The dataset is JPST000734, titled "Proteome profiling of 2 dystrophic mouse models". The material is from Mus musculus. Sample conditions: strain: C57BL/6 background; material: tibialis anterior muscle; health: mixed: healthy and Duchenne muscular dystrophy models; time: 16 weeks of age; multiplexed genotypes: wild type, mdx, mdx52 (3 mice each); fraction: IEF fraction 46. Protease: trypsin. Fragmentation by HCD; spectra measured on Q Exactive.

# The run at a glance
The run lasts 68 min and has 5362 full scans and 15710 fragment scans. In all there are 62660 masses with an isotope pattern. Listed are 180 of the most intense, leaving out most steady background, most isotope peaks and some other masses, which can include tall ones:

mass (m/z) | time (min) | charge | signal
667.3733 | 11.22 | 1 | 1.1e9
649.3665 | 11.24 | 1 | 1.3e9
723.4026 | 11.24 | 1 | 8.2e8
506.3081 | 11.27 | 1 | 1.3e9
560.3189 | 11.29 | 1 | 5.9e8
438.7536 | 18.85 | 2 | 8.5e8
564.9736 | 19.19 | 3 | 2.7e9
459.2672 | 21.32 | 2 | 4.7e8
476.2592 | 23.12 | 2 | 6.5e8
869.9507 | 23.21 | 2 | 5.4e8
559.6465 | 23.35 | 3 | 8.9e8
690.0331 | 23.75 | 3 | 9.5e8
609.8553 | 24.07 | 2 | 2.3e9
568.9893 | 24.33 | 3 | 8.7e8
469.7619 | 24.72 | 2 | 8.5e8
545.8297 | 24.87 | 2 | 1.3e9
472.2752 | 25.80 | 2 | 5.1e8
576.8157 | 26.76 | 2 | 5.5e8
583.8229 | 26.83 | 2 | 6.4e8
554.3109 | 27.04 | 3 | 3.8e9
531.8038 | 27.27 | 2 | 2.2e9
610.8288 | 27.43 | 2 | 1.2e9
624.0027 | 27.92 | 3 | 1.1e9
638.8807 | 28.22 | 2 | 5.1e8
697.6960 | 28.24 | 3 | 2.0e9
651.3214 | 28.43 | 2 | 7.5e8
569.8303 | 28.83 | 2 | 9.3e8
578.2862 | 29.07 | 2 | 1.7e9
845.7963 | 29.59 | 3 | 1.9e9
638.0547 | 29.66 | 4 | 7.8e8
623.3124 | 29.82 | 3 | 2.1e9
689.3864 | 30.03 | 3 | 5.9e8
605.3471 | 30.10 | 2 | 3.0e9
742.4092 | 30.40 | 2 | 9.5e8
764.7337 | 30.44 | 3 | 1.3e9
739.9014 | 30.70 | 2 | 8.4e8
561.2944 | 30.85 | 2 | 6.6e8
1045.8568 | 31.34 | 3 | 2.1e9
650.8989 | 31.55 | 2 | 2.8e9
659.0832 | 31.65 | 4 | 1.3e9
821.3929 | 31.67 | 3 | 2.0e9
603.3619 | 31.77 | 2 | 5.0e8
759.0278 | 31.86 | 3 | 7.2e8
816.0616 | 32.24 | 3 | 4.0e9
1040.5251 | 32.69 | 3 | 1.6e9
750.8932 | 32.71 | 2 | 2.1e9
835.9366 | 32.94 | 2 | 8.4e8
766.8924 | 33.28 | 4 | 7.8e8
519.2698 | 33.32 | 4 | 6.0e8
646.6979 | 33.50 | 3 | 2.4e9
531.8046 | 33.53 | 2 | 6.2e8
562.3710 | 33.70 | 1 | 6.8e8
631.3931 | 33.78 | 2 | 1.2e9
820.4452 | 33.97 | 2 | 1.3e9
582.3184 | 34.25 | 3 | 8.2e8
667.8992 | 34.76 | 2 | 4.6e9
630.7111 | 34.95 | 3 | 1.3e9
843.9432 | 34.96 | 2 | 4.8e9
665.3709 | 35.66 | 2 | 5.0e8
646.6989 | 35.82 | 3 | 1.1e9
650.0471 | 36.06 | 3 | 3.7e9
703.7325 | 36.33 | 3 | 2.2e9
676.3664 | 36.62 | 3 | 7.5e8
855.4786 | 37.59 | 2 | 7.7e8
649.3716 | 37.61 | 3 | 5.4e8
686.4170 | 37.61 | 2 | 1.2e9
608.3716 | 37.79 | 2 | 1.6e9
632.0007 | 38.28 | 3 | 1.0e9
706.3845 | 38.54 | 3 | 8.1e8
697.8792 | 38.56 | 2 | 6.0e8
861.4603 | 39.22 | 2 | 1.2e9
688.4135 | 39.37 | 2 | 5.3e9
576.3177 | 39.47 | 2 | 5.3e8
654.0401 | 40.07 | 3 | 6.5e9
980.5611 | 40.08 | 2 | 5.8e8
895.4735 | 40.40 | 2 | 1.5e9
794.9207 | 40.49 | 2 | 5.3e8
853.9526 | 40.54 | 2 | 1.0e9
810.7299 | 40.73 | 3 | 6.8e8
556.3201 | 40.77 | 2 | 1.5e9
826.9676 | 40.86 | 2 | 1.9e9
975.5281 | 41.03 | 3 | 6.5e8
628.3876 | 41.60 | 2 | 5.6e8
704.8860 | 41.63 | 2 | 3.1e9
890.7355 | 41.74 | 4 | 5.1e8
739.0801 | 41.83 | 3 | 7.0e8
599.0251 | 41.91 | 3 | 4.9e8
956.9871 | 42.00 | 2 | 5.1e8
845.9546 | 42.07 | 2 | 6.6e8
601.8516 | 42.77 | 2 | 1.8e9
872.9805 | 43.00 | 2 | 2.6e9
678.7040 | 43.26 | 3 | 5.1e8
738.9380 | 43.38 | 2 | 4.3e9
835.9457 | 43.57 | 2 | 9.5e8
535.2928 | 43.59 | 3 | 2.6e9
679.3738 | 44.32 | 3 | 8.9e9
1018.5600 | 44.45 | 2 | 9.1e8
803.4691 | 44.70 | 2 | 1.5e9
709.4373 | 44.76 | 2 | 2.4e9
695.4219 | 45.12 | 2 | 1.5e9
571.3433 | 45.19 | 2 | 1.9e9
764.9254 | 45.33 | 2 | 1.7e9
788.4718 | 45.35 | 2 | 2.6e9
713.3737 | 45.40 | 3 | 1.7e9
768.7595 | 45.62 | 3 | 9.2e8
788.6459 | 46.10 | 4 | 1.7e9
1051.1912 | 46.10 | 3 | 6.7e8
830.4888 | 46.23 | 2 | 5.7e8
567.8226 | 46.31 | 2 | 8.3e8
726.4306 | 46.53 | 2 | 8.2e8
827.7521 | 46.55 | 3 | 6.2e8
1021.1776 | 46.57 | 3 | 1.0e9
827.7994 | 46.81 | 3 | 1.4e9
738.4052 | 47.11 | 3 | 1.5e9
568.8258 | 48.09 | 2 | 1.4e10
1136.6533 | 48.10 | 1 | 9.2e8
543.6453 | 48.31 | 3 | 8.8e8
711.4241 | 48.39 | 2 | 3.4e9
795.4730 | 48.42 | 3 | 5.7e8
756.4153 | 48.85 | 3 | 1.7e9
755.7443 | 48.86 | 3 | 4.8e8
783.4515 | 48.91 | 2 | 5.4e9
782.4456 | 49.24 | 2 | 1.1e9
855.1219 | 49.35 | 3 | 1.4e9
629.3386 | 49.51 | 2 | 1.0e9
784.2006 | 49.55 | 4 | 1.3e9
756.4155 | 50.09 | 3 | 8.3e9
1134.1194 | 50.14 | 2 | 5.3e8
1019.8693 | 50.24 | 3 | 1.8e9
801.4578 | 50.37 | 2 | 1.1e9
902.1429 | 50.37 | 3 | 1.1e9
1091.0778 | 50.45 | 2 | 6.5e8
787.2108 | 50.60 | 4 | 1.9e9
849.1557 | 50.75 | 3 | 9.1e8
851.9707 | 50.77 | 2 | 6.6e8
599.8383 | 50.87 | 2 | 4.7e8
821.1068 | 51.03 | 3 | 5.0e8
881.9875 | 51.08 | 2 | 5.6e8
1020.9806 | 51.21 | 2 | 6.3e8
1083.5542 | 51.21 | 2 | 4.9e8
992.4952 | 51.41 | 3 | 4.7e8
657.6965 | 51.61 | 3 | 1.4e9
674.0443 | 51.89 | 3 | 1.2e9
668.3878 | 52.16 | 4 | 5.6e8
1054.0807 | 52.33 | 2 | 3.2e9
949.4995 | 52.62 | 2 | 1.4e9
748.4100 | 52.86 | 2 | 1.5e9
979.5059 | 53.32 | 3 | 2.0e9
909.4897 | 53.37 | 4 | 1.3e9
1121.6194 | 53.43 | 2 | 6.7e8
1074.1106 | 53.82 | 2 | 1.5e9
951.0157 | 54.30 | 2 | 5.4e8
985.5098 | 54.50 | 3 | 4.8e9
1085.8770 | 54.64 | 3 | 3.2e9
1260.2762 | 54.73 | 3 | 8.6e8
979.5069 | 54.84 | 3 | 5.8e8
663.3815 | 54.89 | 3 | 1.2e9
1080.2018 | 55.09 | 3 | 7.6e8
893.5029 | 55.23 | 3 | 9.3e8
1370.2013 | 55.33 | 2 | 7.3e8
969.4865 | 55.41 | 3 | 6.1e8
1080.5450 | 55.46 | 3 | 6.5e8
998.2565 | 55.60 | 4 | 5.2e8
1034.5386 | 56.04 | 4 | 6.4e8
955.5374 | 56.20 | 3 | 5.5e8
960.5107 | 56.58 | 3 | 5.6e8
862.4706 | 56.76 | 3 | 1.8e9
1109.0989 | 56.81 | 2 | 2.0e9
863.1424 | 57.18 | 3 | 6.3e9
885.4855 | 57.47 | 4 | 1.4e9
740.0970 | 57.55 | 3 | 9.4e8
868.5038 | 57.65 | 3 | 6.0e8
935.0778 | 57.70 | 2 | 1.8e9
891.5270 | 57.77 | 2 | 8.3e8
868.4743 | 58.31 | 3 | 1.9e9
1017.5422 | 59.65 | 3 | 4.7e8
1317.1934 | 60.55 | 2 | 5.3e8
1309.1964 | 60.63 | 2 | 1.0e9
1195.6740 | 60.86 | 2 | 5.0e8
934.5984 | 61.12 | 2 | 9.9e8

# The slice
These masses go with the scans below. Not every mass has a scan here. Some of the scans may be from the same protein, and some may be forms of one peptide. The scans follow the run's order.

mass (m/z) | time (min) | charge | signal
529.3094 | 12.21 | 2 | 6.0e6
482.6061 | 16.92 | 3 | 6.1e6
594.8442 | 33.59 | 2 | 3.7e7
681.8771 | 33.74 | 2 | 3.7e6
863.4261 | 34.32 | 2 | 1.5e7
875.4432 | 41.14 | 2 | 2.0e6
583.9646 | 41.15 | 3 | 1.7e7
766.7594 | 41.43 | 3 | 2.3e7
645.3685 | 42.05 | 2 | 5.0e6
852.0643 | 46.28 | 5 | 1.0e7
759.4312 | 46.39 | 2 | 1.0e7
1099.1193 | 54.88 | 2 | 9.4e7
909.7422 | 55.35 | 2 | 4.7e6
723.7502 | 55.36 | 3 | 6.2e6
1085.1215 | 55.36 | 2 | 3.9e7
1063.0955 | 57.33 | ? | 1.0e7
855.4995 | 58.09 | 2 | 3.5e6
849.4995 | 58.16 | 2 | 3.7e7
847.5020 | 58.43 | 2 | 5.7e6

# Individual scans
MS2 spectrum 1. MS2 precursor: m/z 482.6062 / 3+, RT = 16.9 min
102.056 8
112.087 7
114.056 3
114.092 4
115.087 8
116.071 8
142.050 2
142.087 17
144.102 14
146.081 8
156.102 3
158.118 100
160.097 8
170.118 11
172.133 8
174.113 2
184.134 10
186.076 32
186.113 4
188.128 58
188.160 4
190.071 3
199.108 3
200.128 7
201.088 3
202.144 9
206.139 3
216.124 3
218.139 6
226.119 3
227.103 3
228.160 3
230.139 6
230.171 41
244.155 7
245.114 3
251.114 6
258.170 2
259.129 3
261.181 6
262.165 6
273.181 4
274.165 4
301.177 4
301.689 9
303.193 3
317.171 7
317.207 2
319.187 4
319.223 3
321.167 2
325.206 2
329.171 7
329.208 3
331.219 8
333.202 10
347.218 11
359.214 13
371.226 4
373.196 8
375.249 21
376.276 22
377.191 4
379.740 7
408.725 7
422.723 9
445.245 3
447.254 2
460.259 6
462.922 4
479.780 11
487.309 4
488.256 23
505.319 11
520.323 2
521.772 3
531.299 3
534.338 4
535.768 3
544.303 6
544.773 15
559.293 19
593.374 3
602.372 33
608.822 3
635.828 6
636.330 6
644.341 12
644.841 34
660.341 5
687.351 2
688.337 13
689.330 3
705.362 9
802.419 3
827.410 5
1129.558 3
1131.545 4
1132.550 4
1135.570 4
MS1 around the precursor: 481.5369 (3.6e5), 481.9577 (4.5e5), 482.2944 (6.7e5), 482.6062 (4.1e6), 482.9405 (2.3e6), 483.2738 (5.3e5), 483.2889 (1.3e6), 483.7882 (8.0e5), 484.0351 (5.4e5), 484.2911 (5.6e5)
Fragment matches: {"102.056": "imm. E", "112.087": "imm. R-17", "230.171": "whole tag", "244.155": "y2-18^2+", "301.689": "y3^2+", "331.219": "a1", "359.214": "b1", "371.226": "y4-17^2+", "376.276": "y1", "379.740": "y4^2+", "422.723": "b5^2+", "460.259": "a2", "479.780": "y6^2+", "487.309": "y2-18", "488.256": "b2", "505.319": "y2", "531.299": "a3", "535.768": "b7^2+", "544.303": "y7^2+", "559.293": "b3", "602.372": "y3", "660.341": "a4", "688.337": "b4", "827.410": "b5-17"}
Possible identities:
  (+229.16)-EEAERPEK(+229.16) (very strong)
From: Glucosidase 2 subunit beta (Prkcsh, O08795)

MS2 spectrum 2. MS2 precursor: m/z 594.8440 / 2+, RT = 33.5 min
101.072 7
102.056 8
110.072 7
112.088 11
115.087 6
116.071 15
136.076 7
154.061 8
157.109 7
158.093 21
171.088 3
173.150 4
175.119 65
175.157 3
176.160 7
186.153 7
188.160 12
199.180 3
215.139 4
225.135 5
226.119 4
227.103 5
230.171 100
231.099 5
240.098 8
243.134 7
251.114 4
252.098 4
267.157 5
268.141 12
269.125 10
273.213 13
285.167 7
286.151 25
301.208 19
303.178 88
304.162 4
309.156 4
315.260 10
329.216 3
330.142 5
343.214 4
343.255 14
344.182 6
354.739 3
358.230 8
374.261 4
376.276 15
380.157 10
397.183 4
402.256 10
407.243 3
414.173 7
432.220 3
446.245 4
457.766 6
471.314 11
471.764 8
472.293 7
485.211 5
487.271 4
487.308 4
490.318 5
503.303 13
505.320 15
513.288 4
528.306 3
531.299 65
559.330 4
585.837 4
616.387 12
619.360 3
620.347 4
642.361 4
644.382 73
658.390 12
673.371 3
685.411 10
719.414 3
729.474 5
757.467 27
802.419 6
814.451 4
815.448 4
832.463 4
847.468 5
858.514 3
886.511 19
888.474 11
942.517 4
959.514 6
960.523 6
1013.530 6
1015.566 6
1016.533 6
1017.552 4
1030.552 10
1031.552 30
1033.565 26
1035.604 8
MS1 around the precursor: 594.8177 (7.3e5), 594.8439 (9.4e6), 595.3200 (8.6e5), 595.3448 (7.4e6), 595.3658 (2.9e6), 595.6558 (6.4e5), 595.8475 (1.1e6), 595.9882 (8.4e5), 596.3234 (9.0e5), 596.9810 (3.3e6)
Fragment matches: {"101.072": "imm. Q", "102.056": "imm. E", "112.088": "imm. R-17", "157.109": "y1-18", "158.093": "y1-17", "175.119": "y1", "215.139": "internal EL-28", "230.171": "whole tag", "231.099": "internal TE", "243.134": "internal EL", "273.213": "a1", "285.167": "y2-18", "286.151": "y2-17", "301.208": "b1", "303.178": "y2", "344.182": "internal TEL", "374.261": "a2", "402.256": "b2", "432.220": "y3", "503.303": "a3", "513.288": "b3-18", "531.299": "b3", "585.837": "parent-18^2+", "616.387": "a4", "644.382": "b4", "658.390": "y5", "729.474": "a5", "757.467": "b5", "858.514": "a6", "886.511": "b6", "888.474": "y7"}
Possible identities:
  (+229.16)-ATELIEQR (very strong)
From: Ankyrin repeat domain-containing protein 2 (Ankrd2, Q9WV06)

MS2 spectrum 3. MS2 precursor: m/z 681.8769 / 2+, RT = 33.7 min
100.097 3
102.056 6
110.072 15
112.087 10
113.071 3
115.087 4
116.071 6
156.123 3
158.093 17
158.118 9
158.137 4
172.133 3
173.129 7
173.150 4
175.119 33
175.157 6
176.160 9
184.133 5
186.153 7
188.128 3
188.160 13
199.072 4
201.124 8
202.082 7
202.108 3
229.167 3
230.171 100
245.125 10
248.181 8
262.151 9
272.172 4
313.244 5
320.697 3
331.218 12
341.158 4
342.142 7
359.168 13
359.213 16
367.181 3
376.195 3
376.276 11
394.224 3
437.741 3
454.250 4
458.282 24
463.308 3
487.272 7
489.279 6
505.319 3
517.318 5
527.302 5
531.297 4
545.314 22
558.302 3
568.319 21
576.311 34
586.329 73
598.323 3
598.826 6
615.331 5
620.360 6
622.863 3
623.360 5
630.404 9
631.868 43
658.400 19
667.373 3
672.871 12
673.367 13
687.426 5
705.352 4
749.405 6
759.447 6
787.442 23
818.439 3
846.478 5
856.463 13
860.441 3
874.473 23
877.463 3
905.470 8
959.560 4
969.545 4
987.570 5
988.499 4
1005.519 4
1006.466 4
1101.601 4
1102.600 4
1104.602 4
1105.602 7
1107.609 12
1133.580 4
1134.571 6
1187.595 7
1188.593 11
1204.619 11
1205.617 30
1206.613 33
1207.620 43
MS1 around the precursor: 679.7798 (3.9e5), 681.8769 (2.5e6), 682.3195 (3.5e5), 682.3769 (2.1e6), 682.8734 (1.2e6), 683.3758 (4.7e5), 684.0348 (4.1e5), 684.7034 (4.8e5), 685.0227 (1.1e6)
Fragment matches: {"102.056": "imm. E", "112.087": "imm. R-17", "158.093": "y1-17", "175.119": "y1", "230.171": "whole tag", "245.125": "y2-17", "262.151": "y2", "359.168": "y3-17", "376.195": "y3", "394.224": "b4^2+", "437.741": "b5^2+", "458.282": "b1", "489.279": "y4", "517.318": "a2", "527.302": "b2-18", "545.314": "b2", "558.302": "y5-18", "576.311": "y5", "630.404": "a3", "658.400": "b3", "672.871": "parent-18^2+", "673.367": "parent-17^2+", "705.352": "y6", "759.447": "a4", "787.442": "b4", "818.439": "y7", "846.478": "a5", "856.463": "b5-18", "874.473": "b5", "905.470": "y8", "969.545": "b6-18", "1101.601": "b7", "1102.600": "b7 iso1"}
Possible identities:
  (+229.16)-K(+100.02)SLESINSR (strong)
From: Large ribosomal subunit protein eL30 (Rpl30, P62889)

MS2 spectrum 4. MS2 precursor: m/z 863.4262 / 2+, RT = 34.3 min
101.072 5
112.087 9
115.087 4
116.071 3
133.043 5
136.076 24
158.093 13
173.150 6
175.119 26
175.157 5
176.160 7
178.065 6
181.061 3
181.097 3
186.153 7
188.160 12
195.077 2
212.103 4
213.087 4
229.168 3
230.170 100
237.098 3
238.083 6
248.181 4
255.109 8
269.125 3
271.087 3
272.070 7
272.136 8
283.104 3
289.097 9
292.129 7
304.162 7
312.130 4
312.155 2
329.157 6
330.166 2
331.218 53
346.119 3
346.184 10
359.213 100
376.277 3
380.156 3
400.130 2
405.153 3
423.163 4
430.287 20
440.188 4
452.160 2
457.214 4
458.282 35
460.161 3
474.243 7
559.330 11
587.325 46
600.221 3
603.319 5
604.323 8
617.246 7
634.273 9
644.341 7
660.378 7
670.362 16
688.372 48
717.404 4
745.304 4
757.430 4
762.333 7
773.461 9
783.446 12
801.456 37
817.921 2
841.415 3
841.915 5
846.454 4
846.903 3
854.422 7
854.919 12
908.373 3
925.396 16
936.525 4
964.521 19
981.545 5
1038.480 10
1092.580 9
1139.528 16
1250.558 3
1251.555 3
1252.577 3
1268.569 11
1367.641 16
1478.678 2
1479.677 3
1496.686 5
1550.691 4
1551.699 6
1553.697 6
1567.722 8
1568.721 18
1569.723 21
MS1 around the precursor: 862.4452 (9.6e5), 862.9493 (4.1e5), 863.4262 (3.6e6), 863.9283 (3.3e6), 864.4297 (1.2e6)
Fragment matches: {"101.072": "imm. Q", "112.087": "imm. R-17", "133.043": "imm. C(cam)", "136.076": "imm. Y", "158.093": "y1-17", "175.119": "y1", "230.170": "whole tag", "272.136": "y2-17", "289.097": "internal QC(+57.02)", "292.129": "internal YQ", "312.155": "internal VET-18", "329.157": "y3-17", "330.166": "internal VET", "331.218": "a1", "346.119": "internal C(+57.02)QG", "346.184": "y3", "359.213": "b1", "430.287": "a2", "452.160": "internal YQC(+57.02)", "457.214": "y4-17", "458.282": "b2", "460.161": "internal C(+57.02)QGN", "474.243": "y4", "559.330": "a3", "587.325": "b3", "617.246": "y5-17", "634.273": "y5", "660.378": "a4", "670.362": "b4-18", "688.372": "b4", "745.304": "y6-17", "762.333": "y6", "773.461": "a5", "783.446": "b5-18", "801.456": "b5", "854.422": "parent-18^2+", "854.919": "parent-17^2+", "908.373": "y7-17", "925.396": "y7", "936.525": "a6", "964.521": "b6", "1038.480": "y8", "1092.580": "b7", "1139.528": "y9", "1250.558": "y10-18", "1251.555": "y10-17", "1268.569": "y10", "1367.641": "y11"}
Possible identities:
  (+229.16)-EVETLYQC(+57.02)QGNR (very strong)
From: MAP kinase-interacting serine/threonine-protein kinase 1 (Mknk1, O08605)

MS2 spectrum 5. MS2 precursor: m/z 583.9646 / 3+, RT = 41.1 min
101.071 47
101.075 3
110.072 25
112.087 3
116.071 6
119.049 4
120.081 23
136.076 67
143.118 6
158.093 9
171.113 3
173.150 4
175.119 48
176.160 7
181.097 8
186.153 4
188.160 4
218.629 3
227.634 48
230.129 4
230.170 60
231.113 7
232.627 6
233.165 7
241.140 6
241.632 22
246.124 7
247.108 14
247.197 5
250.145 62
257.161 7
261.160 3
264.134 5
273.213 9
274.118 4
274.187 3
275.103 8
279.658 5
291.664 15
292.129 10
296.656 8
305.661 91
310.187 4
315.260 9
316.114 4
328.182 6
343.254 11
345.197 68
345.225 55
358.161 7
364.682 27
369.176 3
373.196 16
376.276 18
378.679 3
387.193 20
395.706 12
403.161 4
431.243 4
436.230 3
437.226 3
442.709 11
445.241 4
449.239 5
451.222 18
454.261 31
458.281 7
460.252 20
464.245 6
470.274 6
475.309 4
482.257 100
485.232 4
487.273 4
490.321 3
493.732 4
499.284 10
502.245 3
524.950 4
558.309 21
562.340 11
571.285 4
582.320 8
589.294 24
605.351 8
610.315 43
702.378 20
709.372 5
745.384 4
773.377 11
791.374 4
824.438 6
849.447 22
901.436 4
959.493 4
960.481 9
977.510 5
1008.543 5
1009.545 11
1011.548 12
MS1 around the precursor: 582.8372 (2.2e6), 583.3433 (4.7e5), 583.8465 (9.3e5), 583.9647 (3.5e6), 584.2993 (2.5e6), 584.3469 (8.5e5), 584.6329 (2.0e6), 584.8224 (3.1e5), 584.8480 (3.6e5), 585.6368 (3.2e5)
Fragment matches: {"101.071": "imm. Q", "110.072": "imm. H", "112.087": "imm. R-17", "120.081": "imm. F", "136.076": "imm. Y", "143.118": "internal AV-28", "158.093": "y1-17", "171.113": "internal AV", "175.119": "y1", "230.170": "whole tag", "232.627": "b2-18^2+", "233.165": "internal FL-28", "241.632": "b2^2+", "257.161": "y2-17", "261.160": "internal FL", "264.134": "internal QY-28", "274.187": "y2", "292.129": "internal QY", "296.656": "b3-18^2+", "305.661": "b3^2+", "316.114": "internal EDA", "345.197": "b1", "345.225": "y3", "358.161": "internal LED", "378.679": "b4-17^2+", "387.193": "b4^2+", "442.709": "b5-17^2+", "451.222": "b5^2+", "454.261": "a2", "460.252": "y4", "464.245": "b2-18", "482.257": "b2", "571.285": "y5-18", "582.320": "a3", "589.294": "y5", "610.315": "b3", "702.378": "y6", "745.384": "a4", "773.377": "b4", "849.447": "y7", "901.436": "b5", "959.493": "y8-18", "960.481": "y8-17", "977.510": "y8"}
Possible identities:
  (+229.16)-DHQYQFLEDAVR (very strong)
From: Transcription intermediary factor 1-beta (Trim28, Q62318)

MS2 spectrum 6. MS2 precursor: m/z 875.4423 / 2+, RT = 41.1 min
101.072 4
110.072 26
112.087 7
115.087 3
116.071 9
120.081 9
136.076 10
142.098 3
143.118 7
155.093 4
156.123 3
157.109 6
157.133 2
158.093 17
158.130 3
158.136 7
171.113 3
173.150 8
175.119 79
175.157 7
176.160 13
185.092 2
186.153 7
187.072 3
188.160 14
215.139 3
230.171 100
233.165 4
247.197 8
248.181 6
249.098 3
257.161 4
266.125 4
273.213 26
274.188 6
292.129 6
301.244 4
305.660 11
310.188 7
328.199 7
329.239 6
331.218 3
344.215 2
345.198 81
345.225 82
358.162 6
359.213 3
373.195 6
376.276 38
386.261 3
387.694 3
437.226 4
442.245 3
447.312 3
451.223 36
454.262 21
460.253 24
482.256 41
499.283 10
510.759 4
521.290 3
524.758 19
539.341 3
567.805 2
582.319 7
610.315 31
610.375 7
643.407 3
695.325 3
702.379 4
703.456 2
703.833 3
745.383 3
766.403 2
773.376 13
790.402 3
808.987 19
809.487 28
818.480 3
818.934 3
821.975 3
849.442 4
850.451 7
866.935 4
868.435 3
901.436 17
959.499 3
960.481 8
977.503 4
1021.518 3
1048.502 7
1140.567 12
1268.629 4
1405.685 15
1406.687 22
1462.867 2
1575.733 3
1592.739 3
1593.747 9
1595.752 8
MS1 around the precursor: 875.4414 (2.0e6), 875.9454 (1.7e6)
The same neutral mass as scan 5, at another charge and at about the same time. Shared peaks include scan 5's b5, y1, y2, y3, y4, y6, y7 and y8.
Fragment matches: {"101.072": "imm. Q", "110.072": "imm. H", "112.087": "imm. R-17", "120.081": "imm. F", "136.076": "imm. Y", "143.118": "internal AV-28", "157.109": "y1-18", "158.093": "y1-17", "171.113": "internal AV", "175.119": "y1", "187.072": "internal DA", "230.171": "whole tag", "257.161": "y2-17", "266.125": "internal HQ", "274.188": "y2", "292.129": "internal QY", "328.199": "y3-17", "345.198": "b1", "345.225": "y3", "358.162": "internal LED", "442.245": "y4-18", "454.262": "a2", "460.253": "y4", "482.256": "b2", "524.758": "b6^2+", "582.319": "a3", "610.315": "b3", "702.379": "y6", "745.383": "a4", "773.376": "b4", "849.442": "y7", "866.935": "parent-17^2+", "901.436": "b5", "959.499": "y8-18", "960.481": "y8-17", "977.503": "y8", "1048.502": "b6", "1140.567": "y9", "1268.629": "y10"}
Possible identities:
  (+229.16)-DHQYQFLEDAVR (very strong)
From: Transcription intermediary factor 1-beta (Trim28, Q62318)

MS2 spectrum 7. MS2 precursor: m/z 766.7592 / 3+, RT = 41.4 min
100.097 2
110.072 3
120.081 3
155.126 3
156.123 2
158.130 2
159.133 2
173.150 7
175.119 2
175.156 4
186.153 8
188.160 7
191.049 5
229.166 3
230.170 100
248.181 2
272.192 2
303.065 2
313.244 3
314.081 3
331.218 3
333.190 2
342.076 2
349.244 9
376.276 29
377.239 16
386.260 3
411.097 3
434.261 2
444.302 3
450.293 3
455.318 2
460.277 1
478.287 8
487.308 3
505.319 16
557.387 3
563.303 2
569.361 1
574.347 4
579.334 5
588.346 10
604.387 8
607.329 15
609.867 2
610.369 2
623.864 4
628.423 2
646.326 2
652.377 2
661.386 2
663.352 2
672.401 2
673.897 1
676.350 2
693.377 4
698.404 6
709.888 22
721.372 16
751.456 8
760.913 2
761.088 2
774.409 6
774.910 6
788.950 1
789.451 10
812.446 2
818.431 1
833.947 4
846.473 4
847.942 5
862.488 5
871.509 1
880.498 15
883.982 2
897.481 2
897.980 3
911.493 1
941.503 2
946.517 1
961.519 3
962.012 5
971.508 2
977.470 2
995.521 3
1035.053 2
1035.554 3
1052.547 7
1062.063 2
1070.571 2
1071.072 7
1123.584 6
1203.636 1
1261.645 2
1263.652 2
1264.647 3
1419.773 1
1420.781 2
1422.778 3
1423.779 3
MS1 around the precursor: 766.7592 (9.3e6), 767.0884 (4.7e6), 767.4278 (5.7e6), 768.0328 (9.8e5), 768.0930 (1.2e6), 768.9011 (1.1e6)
Fragment matches: {"120.081": "imm. F", "230.170": "whole tag", "349.244": "a1", "376.276": "y1", "377.239": "b1", "450.293": "a2", "455.318": "internal PK(+229.16)", "460.277": "b2-18", "478.287": "b2", "487.308": "y2-18", "505.319": "y2", "569.361": "internal NPK(+229.16)", "579.334": "a3", "588.346": "b6^2+", "604.387": "y3", "607.329": "b3", "623.864": "b7^2+", "652.377": "b8^2+", "693.377": "a4", "698.404": "internal ENPK(+229.16)", "709.888": "b9^2+", "721.372": "b4", "751.456": "y4", "761.088": "parent-17^3+", "774.409": "b10^2+", "774.910": "b10^2+ iso1", "789.451": "y10^2+", "818.431": "b5", "846.473": "y11^2+", "847.942": "b11^2+", "862.488": "y5-18", "880.498": "y5", "897.481": "b12^2+", "897.980": "b12^2+ iso1", "961.519": "y13^2+", "962.012": "y13^2+ iso1", "995.521": "y6", "1052.547": "y7", "1123.584": "y8"}
Possible identities:
  (+229.16)-FTENPK(+229.16)AGDEFVEK(+229.16) (very strong)
From: Hydroxyacyl-coenzyme A dehydrogenase, mitochondrial (Hadh, Q61425)

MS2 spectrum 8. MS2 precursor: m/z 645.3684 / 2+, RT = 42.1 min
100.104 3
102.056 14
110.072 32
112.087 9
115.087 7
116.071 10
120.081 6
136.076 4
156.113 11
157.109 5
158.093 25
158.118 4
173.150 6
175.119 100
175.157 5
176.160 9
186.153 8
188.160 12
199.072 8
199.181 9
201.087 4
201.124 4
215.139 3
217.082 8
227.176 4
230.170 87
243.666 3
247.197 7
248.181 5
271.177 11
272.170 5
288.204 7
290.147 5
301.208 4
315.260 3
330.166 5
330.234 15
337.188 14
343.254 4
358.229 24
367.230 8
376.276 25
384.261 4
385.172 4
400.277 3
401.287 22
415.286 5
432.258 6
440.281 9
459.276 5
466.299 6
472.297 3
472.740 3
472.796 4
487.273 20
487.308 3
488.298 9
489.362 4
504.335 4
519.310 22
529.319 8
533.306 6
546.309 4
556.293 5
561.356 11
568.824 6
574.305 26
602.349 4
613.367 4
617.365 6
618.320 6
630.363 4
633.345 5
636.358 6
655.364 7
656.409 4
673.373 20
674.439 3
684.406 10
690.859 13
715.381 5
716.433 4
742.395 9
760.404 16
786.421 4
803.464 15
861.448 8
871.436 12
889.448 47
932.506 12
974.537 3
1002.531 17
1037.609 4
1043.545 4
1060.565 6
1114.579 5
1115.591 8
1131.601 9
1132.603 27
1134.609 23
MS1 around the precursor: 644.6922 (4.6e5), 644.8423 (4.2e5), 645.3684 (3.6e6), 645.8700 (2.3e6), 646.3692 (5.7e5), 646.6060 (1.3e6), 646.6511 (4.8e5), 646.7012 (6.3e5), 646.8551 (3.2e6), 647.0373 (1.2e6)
Fragment matches: {"102.056": "imm. E", "112.087": "imm. R-17", "157.109": "y1-18", "158.093": "y1-17", "175.119": "y1", "199.072": "internal ES-18", "199.181": "internal LL-28", "217.082": "internal ES", "227.176": "internal LL", "230.170": "whole tag", "271.177": "y2-17", "288.204": "y2", "330.166": "internal SEL", "330.234": "a1", "358.229": "b1", "384.261": "y3-17", "401.287": "y3", "459.276": "a2", "487.273": "b2", "546.309": "a3", "556.293": "b3-18", "574.305": "b3", "617.365": "y5", "636.358": "parent-18^2+", "655.364": "b4-18", "673.373": "b4", "716.433": "y6", "742.395": "b5-18", "760.404": "b5", "803.464": "y7", "861.448": "a6", "871.436": "b6-18", "889.448": "b6", "932.506": "y8", "974.537": "a7", "1002.531": "b7"}
Possible identities:
  (+229.16)-QESVSELLR (very strong)
From: Ectonucleotide pyrophosphatase/phosphodiesterase family member 1 (Enpp1, P06802)

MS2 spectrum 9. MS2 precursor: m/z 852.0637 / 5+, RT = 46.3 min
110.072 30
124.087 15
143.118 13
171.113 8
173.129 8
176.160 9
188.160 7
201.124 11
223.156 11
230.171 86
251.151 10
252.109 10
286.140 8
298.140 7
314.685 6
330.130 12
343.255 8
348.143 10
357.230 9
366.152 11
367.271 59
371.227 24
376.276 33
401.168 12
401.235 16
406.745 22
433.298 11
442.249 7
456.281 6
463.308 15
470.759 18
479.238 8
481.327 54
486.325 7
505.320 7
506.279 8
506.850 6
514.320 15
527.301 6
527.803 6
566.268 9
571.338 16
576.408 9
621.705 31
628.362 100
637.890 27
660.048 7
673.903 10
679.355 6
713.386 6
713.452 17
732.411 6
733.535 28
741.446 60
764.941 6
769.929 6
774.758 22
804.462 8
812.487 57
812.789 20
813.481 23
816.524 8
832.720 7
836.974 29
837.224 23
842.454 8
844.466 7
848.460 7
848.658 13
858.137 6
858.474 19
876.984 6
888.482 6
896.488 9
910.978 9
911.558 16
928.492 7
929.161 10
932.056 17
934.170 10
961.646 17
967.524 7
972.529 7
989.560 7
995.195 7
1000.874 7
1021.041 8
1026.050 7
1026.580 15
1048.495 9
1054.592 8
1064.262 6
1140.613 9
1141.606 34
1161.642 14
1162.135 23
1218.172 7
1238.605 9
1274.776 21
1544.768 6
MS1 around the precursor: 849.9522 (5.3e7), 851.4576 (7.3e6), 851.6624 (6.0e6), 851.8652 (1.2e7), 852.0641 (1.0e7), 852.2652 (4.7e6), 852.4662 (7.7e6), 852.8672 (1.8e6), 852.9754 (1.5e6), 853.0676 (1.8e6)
Fragment matches: {"110.072": "imm. H", "143.118": "internal LG-28", "171.113": "internal LG", "173.129": "internal IS-28", "201.124": "internal IS", "223.156": "internal HI-28", "230.171": "whole tag", "251.151": "internal HI", "252.109": "internal NH", "286.140": "internal AVD", "330.130": "internal VDD", "367.271": "y2^2+", "376.276": "y1", "401.168": "internal AVDD", "401.235": "b2", "481.327": "y4^2+", "486.325": "a3", "514.320": "b3", "571.338": "b4", "621.705": "y10^3+", "628.362": "b5", "637.890": "y7^2+", "660.048": "y11^3+", "713.452": "a6", "733.535": "y2", "741.446": "b6", "774.758": "y14^3+", "812.487": "b7", "816.524": "y8^2+", "848.460": "parent-17^5+", "848.658": "parent-17^5+ iso1", "858.137": "y16^3+", "858.474": "y16^3+ iso1", "910.978": "b16^2+", "911.558": "b8", "932.056": "y10^2+", "961.646": "y4", "989.560": "y11^2+", "1026.580": "b9", "1141.606": "b10", "1161.642": "y14^2+", "1162.135": "y14^2+ iso1", "1218.172": "y15^2+", "1274.776": "y7"}
Possible identities:
  (+229.16)-GNLGGIAVDDISIN(+0.98)NHISQEDC(+57.02)AK(+229.16)PTDLDK(+229.16)K(+229.16) with an M+1 precursor (weak)
  (+229.16)-GNLGGIAVDDISINN(+0.98)HISQEDC(+57.02)AK(+229.16)PTDLDK(+229.16)K(+229.16) with an M+1 precursor (very weak)
  (+229.16)-GNLGGIAVDDISINNHISQEDC(+57.02)AK(+229.16)PTDLDK(+229.16)K(+229.16) with an M+2 precursor (very weak)
From: Neuropilin-1 (Nrp1, P97333)

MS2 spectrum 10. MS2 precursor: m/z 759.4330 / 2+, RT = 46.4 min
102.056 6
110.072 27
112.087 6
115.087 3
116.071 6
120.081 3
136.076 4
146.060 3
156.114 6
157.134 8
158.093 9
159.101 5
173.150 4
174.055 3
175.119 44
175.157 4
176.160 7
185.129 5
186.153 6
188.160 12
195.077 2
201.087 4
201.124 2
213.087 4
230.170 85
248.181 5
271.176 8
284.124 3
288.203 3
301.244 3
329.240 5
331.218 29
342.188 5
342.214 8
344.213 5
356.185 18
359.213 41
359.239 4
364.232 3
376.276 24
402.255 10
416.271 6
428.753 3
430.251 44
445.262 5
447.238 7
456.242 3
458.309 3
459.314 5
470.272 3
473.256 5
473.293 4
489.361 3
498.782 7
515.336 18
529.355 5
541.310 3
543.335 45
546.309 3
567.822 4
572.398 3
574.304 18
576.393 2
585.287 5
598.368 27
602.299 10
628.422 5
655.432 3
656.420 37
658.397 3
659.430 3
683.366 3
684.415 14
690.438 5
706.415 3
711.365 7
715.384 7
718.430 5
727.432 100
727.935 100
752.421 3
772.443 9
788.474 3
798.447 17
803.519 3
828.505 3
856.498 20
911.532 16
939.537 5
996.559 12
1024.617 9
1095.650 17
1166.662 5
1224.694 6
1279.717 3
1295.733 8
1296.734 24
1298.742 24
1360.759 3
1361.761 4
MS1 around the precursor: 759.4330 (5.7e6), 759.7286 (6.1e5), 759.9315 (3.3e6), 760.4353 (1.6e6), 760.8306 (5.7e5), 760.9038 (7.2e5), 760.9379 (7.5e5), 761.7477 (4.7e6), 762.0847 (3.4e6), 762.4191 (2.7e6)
Fragment matches: {"102.056": "imm. E", "112.087": "imm. R-17", "158.093": "y1-17", "175.119": "y1", "230.170": "whole tag", "271.176": "y2-17", "288.203": "y2", "331.218": "a1", "342.214": "y3-17", "359.213": "b1", "359.239": "y3", "402.255": "a2", "430.251": "b2", "458.309": "y4", "515.336": "y5", "543.335": "b3", "598.368": "y6-64", "628.422": "a4", "656.420": "b4", "727.432": "parent-64^2+", "727.935": "parent-64^2+ iso1", "798.447": "y8-64", "828.505": "a6", "856.498": "b6", "911.532": "y9-64", "939.537": "b7-64", "996.559": "b8-64", "1024.617": "y10-64", "1095.650": "y11-64", "1166.662": "b10-64"}
Possible identities:
  (+229.16)-EALLAEM(+15.99)GVAIR (very strong)
From: Kinesin-like protein KIF1B (Kif1b, Q60575)

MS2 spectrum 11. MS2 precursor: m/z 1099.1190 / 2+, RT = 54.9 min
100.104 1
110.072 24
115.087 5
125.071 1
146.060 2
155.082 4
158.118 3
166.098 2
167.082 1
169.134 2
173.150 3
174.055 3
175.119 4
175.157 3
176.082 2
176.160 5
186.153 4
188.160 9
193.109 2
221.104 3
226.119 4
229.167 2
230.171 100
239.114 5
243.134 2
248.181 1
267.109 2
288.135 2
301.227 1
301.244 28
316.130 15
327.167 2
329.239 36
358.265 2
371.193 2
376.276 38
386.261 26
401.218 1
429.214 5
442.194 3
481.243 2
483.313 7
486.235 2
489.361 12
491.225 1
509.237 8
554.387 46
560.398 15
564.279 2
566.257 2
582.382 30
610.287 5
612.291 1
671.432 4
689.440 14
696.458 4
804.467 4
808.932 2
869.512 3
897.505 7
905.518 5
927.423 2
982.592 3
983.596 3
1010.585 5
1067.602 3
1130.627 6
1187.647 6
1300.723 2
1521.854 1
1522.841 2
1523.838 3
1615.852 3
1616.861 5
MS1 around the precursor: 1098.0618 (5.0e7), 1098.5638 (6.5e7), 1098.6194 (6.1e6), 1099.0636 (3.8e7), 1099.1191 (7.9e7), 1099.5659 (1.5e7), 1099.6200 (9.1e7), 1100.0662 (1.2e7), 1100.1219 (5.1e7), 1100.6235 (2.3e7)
Fragment matches: {"155.082": "internal GP", "226.119": "internal PQ", "230.171": "whole tag", "288.135": "internal PW(+31.99)-28", "301.244": "a1", "316.130": "internal PW(+31.99)", "327.167": "internal PQT", "329.239": "b1", "358.265": "a2", "376.276": "y1", "386.261": "b2", "429.214": "internal PW(+31.99)L", "442.194": "internal PQTD", "483.313": "b3", "486.235": "internal PW(+31.99)LG", "489.361": "y2", "554.387": "a4", "560.398": "y3", "582.382": "b4", "671.432": "y4-18", "689.440": "y4", "804.467": "y5", "869.512": "a6", "897.505": "b6", "905.518": "y6", "982.592": "a7", "983.596": "a7 iso1", "1010.585": "b7", "1067.602": "b8", "1130.627": "y8", "1187.647": "y9", "1300.723": "y10", "1615.852": "y12", "1616.861": "y12 iso1"}
Possible identities:
  (+229.16)-VGPVPW(+31.99)LGPQTDEAIK(+229.16) (strong)
From: Ferrochelatase, mitochondrial (Fech, P22315)

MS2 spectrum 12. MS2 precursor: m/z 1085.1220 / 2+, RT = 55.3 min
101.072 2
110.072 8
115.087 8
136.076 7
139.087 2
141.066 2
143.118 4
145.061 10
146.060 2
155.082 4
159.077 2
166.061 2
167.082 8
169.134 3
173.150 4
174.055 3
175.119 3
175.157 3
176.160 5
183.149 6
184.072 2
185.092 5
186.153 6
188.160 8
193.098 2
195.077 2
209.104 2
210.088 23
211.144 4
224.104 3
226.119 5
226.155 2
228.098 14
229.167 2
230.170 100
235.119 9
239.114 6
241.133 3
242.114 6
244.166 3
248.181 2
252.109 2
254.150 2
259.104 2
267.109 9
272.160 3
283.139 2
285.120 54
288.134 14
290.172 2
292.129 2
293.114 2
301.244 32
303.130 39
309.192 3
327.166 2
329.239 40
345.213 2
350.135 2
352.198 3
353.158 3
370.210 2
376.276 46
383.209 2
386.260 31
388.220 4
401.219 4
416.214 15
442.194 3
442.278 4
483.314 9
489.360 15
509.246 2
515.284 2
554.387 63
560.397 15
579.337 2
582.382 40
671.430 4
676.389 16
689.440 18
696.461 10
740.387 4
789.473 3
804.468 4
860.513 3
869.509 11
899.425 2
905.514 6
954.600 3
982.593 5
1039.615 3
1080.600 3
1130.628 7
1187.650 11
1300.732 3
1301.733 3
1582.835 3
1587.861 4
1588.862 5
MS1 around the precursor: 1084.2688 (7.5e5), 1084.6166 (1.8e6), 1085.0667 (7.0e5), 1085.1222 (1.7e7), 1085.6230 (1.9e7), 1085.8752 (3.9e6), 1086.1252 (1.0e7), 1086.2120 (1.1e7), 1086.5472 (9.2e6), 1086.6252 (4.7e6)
Relative to scan 11, the neutral mass is about 27.99 Da lighter. Recurring here: scan 11's y2, y3, y4, y5, y6, y8, y9 and y10. Shifted by that mass: that scan's b6 to 869.509, b7 to 982.593, b8 to 1039.615, y12 to 1587.861.
Fragment matches: {"101.072": "imm. Q", "230.170": "whole tag", "254.150": "internal GPV", "283.139": "internal GPQ", "301.244": "a1", "327.166": "internal PQT", "329.239": "b1", "376.276": "y1", "386.260": "b2", "401.219": "internal PW(+3.99)L", "442.194": "internal PQTD", "483.314": "b3", "489.360": "y2", "554.387": "a4", "560.397": "y3", "582.382": "b4", "671.430": "y4-18", "689.440": "y4", "804.468": "y5", "869.509": "b6", "905.514": "y6", "954.600": "a7", "982.593": "b7", "1039.615": "b8", "1130.628": "y8", "1187.650": "y9", "1300.732": "y10", "1301.733": "y10 iso1", "1587.861": "y12", "1588.862": "y12 iso1"}
Possible identities:
  (+229.16)-VGPVPW(+3.99)LGPQTDEAIK(+229.16) (strong)
From: Ferrochelatase, mitochondrial (Fech, P22315)

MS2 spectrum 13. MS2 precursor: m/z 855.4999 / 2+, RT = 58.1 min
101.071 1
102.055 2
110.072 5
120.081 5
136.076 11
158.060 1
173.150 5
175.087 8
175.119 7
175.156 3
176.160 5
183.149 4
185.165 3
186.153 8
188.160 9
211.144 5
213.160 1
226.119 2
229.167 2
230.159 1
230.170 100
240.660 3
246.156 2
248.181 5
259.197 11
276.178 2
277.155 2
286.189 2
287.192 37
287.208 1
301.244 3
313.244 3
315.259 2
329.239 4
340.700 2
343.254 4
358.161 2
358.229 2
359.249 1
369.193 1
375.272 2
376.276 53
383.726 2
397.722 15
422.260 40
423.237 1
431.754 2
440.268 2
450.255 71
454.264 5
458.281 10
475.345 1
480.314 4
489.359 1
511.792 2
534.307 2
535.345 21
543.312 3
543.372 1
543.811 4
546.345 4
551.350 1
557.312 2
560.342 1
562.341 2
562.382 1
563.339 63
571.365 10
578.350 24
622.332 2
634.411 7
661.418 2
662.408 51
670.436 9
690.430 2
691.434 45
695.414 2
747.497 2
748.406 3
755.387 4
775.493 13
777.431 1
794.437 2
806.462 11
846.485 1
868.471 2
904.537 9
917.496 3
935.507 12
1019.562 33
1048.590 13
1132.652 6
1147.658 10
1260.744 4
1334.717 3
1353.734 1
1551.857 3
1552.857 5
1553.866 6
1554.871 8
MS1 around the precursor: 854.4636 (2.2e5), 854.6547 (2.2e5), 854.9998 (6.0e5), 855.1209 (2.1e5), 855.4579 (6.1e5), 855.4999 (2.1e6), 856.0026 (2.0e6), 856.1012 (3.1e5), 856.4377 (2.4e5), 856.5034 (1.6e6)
Fragment matches: {"102.055": "imm. E", "136.076": "imm. Y", "185.165": "internal IV-28", "213.160": "internal IV", "230.170": "whole tag", "259.197": "a1", "277.155": "internal YI", "287.192": "b1", "358.161": "internal IED", "359.249": "y1-17", "376.276": "y1", "422.260": "a2", "450.255": "b2", "535.345": "a3", "560.342": "y2-18", "563.339": "b3", "578.350": "y2", "634.411": "a4", "662.408": "b4", "691.434": "y3", "747.497": "a5", "775.493": "b5", "806.462": "y4", "904.537": "b6", "917.496": "y5-18", "935.507": "y5", "1019.562": "b7", "1048.590": "y6", "1132.652": "b8", "1147.658": "y7", "1260.744": "y8", "1334.717": "b9"}
Possible identities:
  (+229.16)-GYIVIEDLW(+15.99)K(+229.16) (strong)
From: MICOS complex subunit Mic26 (Apoo, Q9DCZ4)

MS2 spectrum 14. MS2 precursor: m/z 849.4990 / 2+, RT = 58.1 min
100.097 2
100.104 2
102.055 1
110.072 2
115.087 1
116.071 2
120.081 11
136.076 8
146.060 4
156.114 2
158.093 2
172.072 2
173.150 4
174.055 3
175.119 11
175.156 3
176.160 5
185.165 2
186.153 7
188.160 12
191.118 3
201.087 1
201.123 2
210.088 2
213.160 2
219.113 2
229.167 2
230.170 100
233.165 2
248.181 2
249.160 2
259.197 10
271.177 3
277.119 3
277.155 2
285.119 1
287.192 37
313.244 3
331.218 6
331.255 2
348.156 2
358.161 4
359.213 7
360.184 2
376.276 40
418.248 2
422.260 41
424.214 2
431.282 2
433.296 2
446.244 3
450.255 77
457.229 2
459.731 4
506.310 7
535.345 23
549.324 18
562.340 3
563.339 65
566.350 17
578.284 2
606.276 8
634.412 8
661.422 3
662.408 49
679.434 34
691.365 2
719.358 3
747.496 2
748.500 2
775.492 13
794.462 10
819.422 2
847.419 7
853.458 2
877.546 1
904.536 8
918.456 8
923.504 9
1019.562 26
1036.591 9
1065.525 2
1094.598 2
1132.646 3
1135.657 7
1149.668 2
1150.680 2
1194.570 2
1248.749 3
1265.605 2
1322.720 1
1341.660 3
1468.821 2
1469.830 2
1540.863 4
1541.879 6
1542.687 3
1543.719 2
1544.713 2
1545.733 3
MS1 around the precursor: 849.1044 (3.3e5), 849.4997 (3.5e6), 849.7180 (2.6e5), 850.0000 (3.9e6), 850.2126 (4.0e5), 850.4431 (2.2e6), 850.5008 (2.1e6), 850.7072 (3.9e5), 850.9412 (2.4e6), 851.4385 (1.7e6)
Relative to scan 13, this peptide measures about 12.00 Da lighter. The peaks in common include that scan's b2, b3, b4, b5, b6, b7, b8 and y1. Shifted by that mass: that scan's b9 to 1322.720, y2 to 566.350, y3 to 679.434, y4 to 794.462, y5 to 923.504.
Fragment matches: {"102.055": "imm. E", "136.076": "imm. Y", "185.165": "internal IV-28", "213.160": "internal IV", "230.170": "whole tag", "249.160": "internal YI-28", "259.197": "a1", "277.155": "internal YI", "287.192": "b1", "358.161": "internal IED", "376.276": "y1", "422.260": "a2", "450.255": "b2", "457.229": "internal VIED", "535.345": "a3", "549.324": "y2-17", "563.339": "b3", "566.350": "y2", "634.412": "a4", "661.422": "y3-18", "662.408": "b4", "679.434": "y3", "747.496": "a5", "775.492": "b5", "794.462": "y4", "904.536": "b6", "923.504": "y5", "1019.562": "b7", "1036.591": "y6", "1132.646": "b8", "1135.657": "y7", "1248.749": "y8", "1322.720": "b9"}
Possible identities:
  (+229.16)-GYIVIEDLW(+3.99)K(+229.16) (strong)
From: MICOS complex subunit Mic26 (Apoo, Q9DCZ4)

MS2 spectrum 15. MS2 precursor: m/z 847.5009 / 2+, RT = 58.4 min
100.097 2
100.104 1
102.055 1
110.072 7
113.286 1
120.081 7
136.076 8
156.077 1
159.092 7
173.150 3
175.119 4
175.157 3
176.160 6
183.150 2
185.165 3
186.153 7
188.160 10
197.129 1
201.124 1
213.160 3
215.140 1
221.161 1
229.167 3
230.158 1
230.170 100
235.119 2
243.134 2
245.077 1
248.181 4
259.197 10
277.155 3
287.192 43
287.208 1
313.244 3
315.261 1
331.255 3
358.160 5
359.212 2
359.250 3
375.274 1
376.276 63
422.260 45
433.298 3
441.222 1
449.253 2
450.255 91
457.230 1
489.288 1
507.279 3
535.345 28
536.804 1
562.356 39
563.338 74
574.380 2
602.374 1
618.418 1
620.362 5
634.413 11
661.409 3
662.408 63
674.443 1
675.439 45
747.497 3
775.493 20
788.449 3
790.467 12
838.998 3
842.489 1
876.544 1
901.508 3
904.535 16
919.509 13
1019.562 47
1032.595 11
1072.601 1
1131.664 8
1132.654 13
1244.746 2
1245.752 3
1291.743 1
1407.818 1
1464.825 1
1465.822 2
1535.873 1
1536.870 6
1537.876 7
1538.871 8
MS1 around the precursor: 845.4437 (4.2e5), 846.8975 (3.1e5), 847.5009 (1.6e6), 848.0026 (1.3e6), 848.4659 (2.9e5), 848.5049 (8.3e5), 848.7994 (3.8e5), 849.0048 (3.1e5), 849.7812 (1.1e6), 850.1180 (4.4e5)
Compared with scan 14, this peptide measures about 4.00 Da lighter. The peaks in common include that scan's b2, b3, b4, b5, b6, b7, b8 and y1. Moved by the same mass: that scan's y2 to 562.356, y3 to 675.439, y4 to 790.467, y5 to 919.509, y6 to 1032.595.
Fragment matches: {"102.055": "imm. E", "136.076": "imm. Y", "159.092": "imm. W", "185.165": "internal IV-28", "213.160": "internal IV", "215.140": "internal IE-28", "230.170": "whole tag", "243.134": "internal IE", "245.077": "internal ED", "259.197": "a1", "277.155": "internal YI", "287.192": "b1", "358.160": "internal IED", "359.250": "y1-17", "376.276": "y1", "422.260": "a2", "450.255": "b2", "457.230": "internal VIED", "535.345": "a3", "562.356": "y2", "563.338": "b3", "634.413": "a4", "662.408": "b4", "675.439": "y3", "747.497": "a5", "775.493": "b5", "790.467": "y4", "876.544": "a6", "904.535": "b6", "919.509": "y5", "1019.562": "b7", "1032.595": "y6", "1131.664": "y7", "1132.654": "b8", "1244.746": "y8", "1245.752": "y8 iso1", "1407.818": "y9"}
Possible identities:
  (+229.16)-GYIVIEDLWK(+229.16) (very strong)
From: MICOS complex subunit Mic26 (Apoo, Q9DCZ4)

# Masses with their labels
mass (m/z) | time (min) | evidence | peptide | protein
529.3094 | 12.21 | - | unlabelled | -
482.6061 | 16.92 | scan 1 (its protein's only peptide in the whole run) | (+229.16)-EEAERPEK(+229.16) | Prkcsh (rests on one peptide)
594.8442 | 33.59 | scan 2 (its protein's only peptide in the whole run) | (+229.16)-ATELIEQR | Ankrd2 (rests on one peptide)
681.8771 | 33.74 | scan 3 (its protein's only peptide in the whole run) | (+229.16)-K(+100.02)SLESINSR | Rpl30 (rests on one peptide)
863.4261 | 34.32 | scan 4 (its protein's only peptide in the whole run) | (+229.16)-EVETLYQC(+57.02)QGNR | Mknk1 (rests on one peptide)
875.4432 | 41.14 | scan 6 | (+229.16)-DHQYQFLEDAVR | Trim28
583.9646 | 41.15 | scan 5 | (+229.16)-DHQYQFLEDAVR | Trim28
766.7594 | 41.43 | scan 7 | (+229.16)-FTENPK(+229.16)AGDEFVEK(+229.16) | Hadh
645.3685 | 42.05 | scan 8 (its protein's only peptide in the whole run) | (+229.16)-QESVSELLR | Enpp1 (rests on one peptide)
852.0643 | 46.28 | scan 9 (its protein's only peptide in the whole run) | (+229.16)-GNLGGIAVDDISIN(+0.98)NHISQEDC(+57.02)AK(+229.16)PTDLDK(+229.16)K(+229.16) with an M+1 precursor (uncertain) | Nrp1 (rests on one peptide)
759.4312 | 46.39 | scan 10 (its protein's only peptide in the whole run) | (+229.16)-EALLAEM(+15.99)GVAIR | Kif1b (rests on one peptide)
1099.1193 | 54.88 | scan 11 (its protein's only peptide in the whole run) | (+229.16)-VGPVPW(+31.99)LGPQTDEAIK(+229.16) | Fech (rests on one peptide)
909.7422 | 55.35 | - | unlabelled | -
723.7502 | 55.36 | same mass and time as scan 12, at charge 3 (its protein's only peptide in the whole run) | (+229.16)-VGPVPW(+3.99)LGPQTDEAIK(+229.16) | Fech (rests on one peptide)
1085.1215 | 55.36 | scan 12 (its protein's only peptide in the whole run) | (+229.16)-VGPVPW(+3.99)LGPQTDEAIK(+229.16) | Fech (rests on one peptide)
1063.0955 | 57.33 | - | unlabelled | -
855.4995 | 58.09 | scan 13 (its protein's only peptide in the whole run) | (+229.16)-GYIVIEDLW(+15.99)K(+229.16) | Apoo (rests on one peptide)
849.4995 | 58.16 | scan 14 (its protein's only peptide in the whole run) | (+229.16)-GYIVIEDLW(+3.99)K(+229.16) | Apoo (rests on one peptide)
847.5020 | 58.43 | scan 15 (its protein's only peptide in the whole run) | (+229.16)-GYIVIEDLWK(+229.16) | Apoo (rests on one peptide)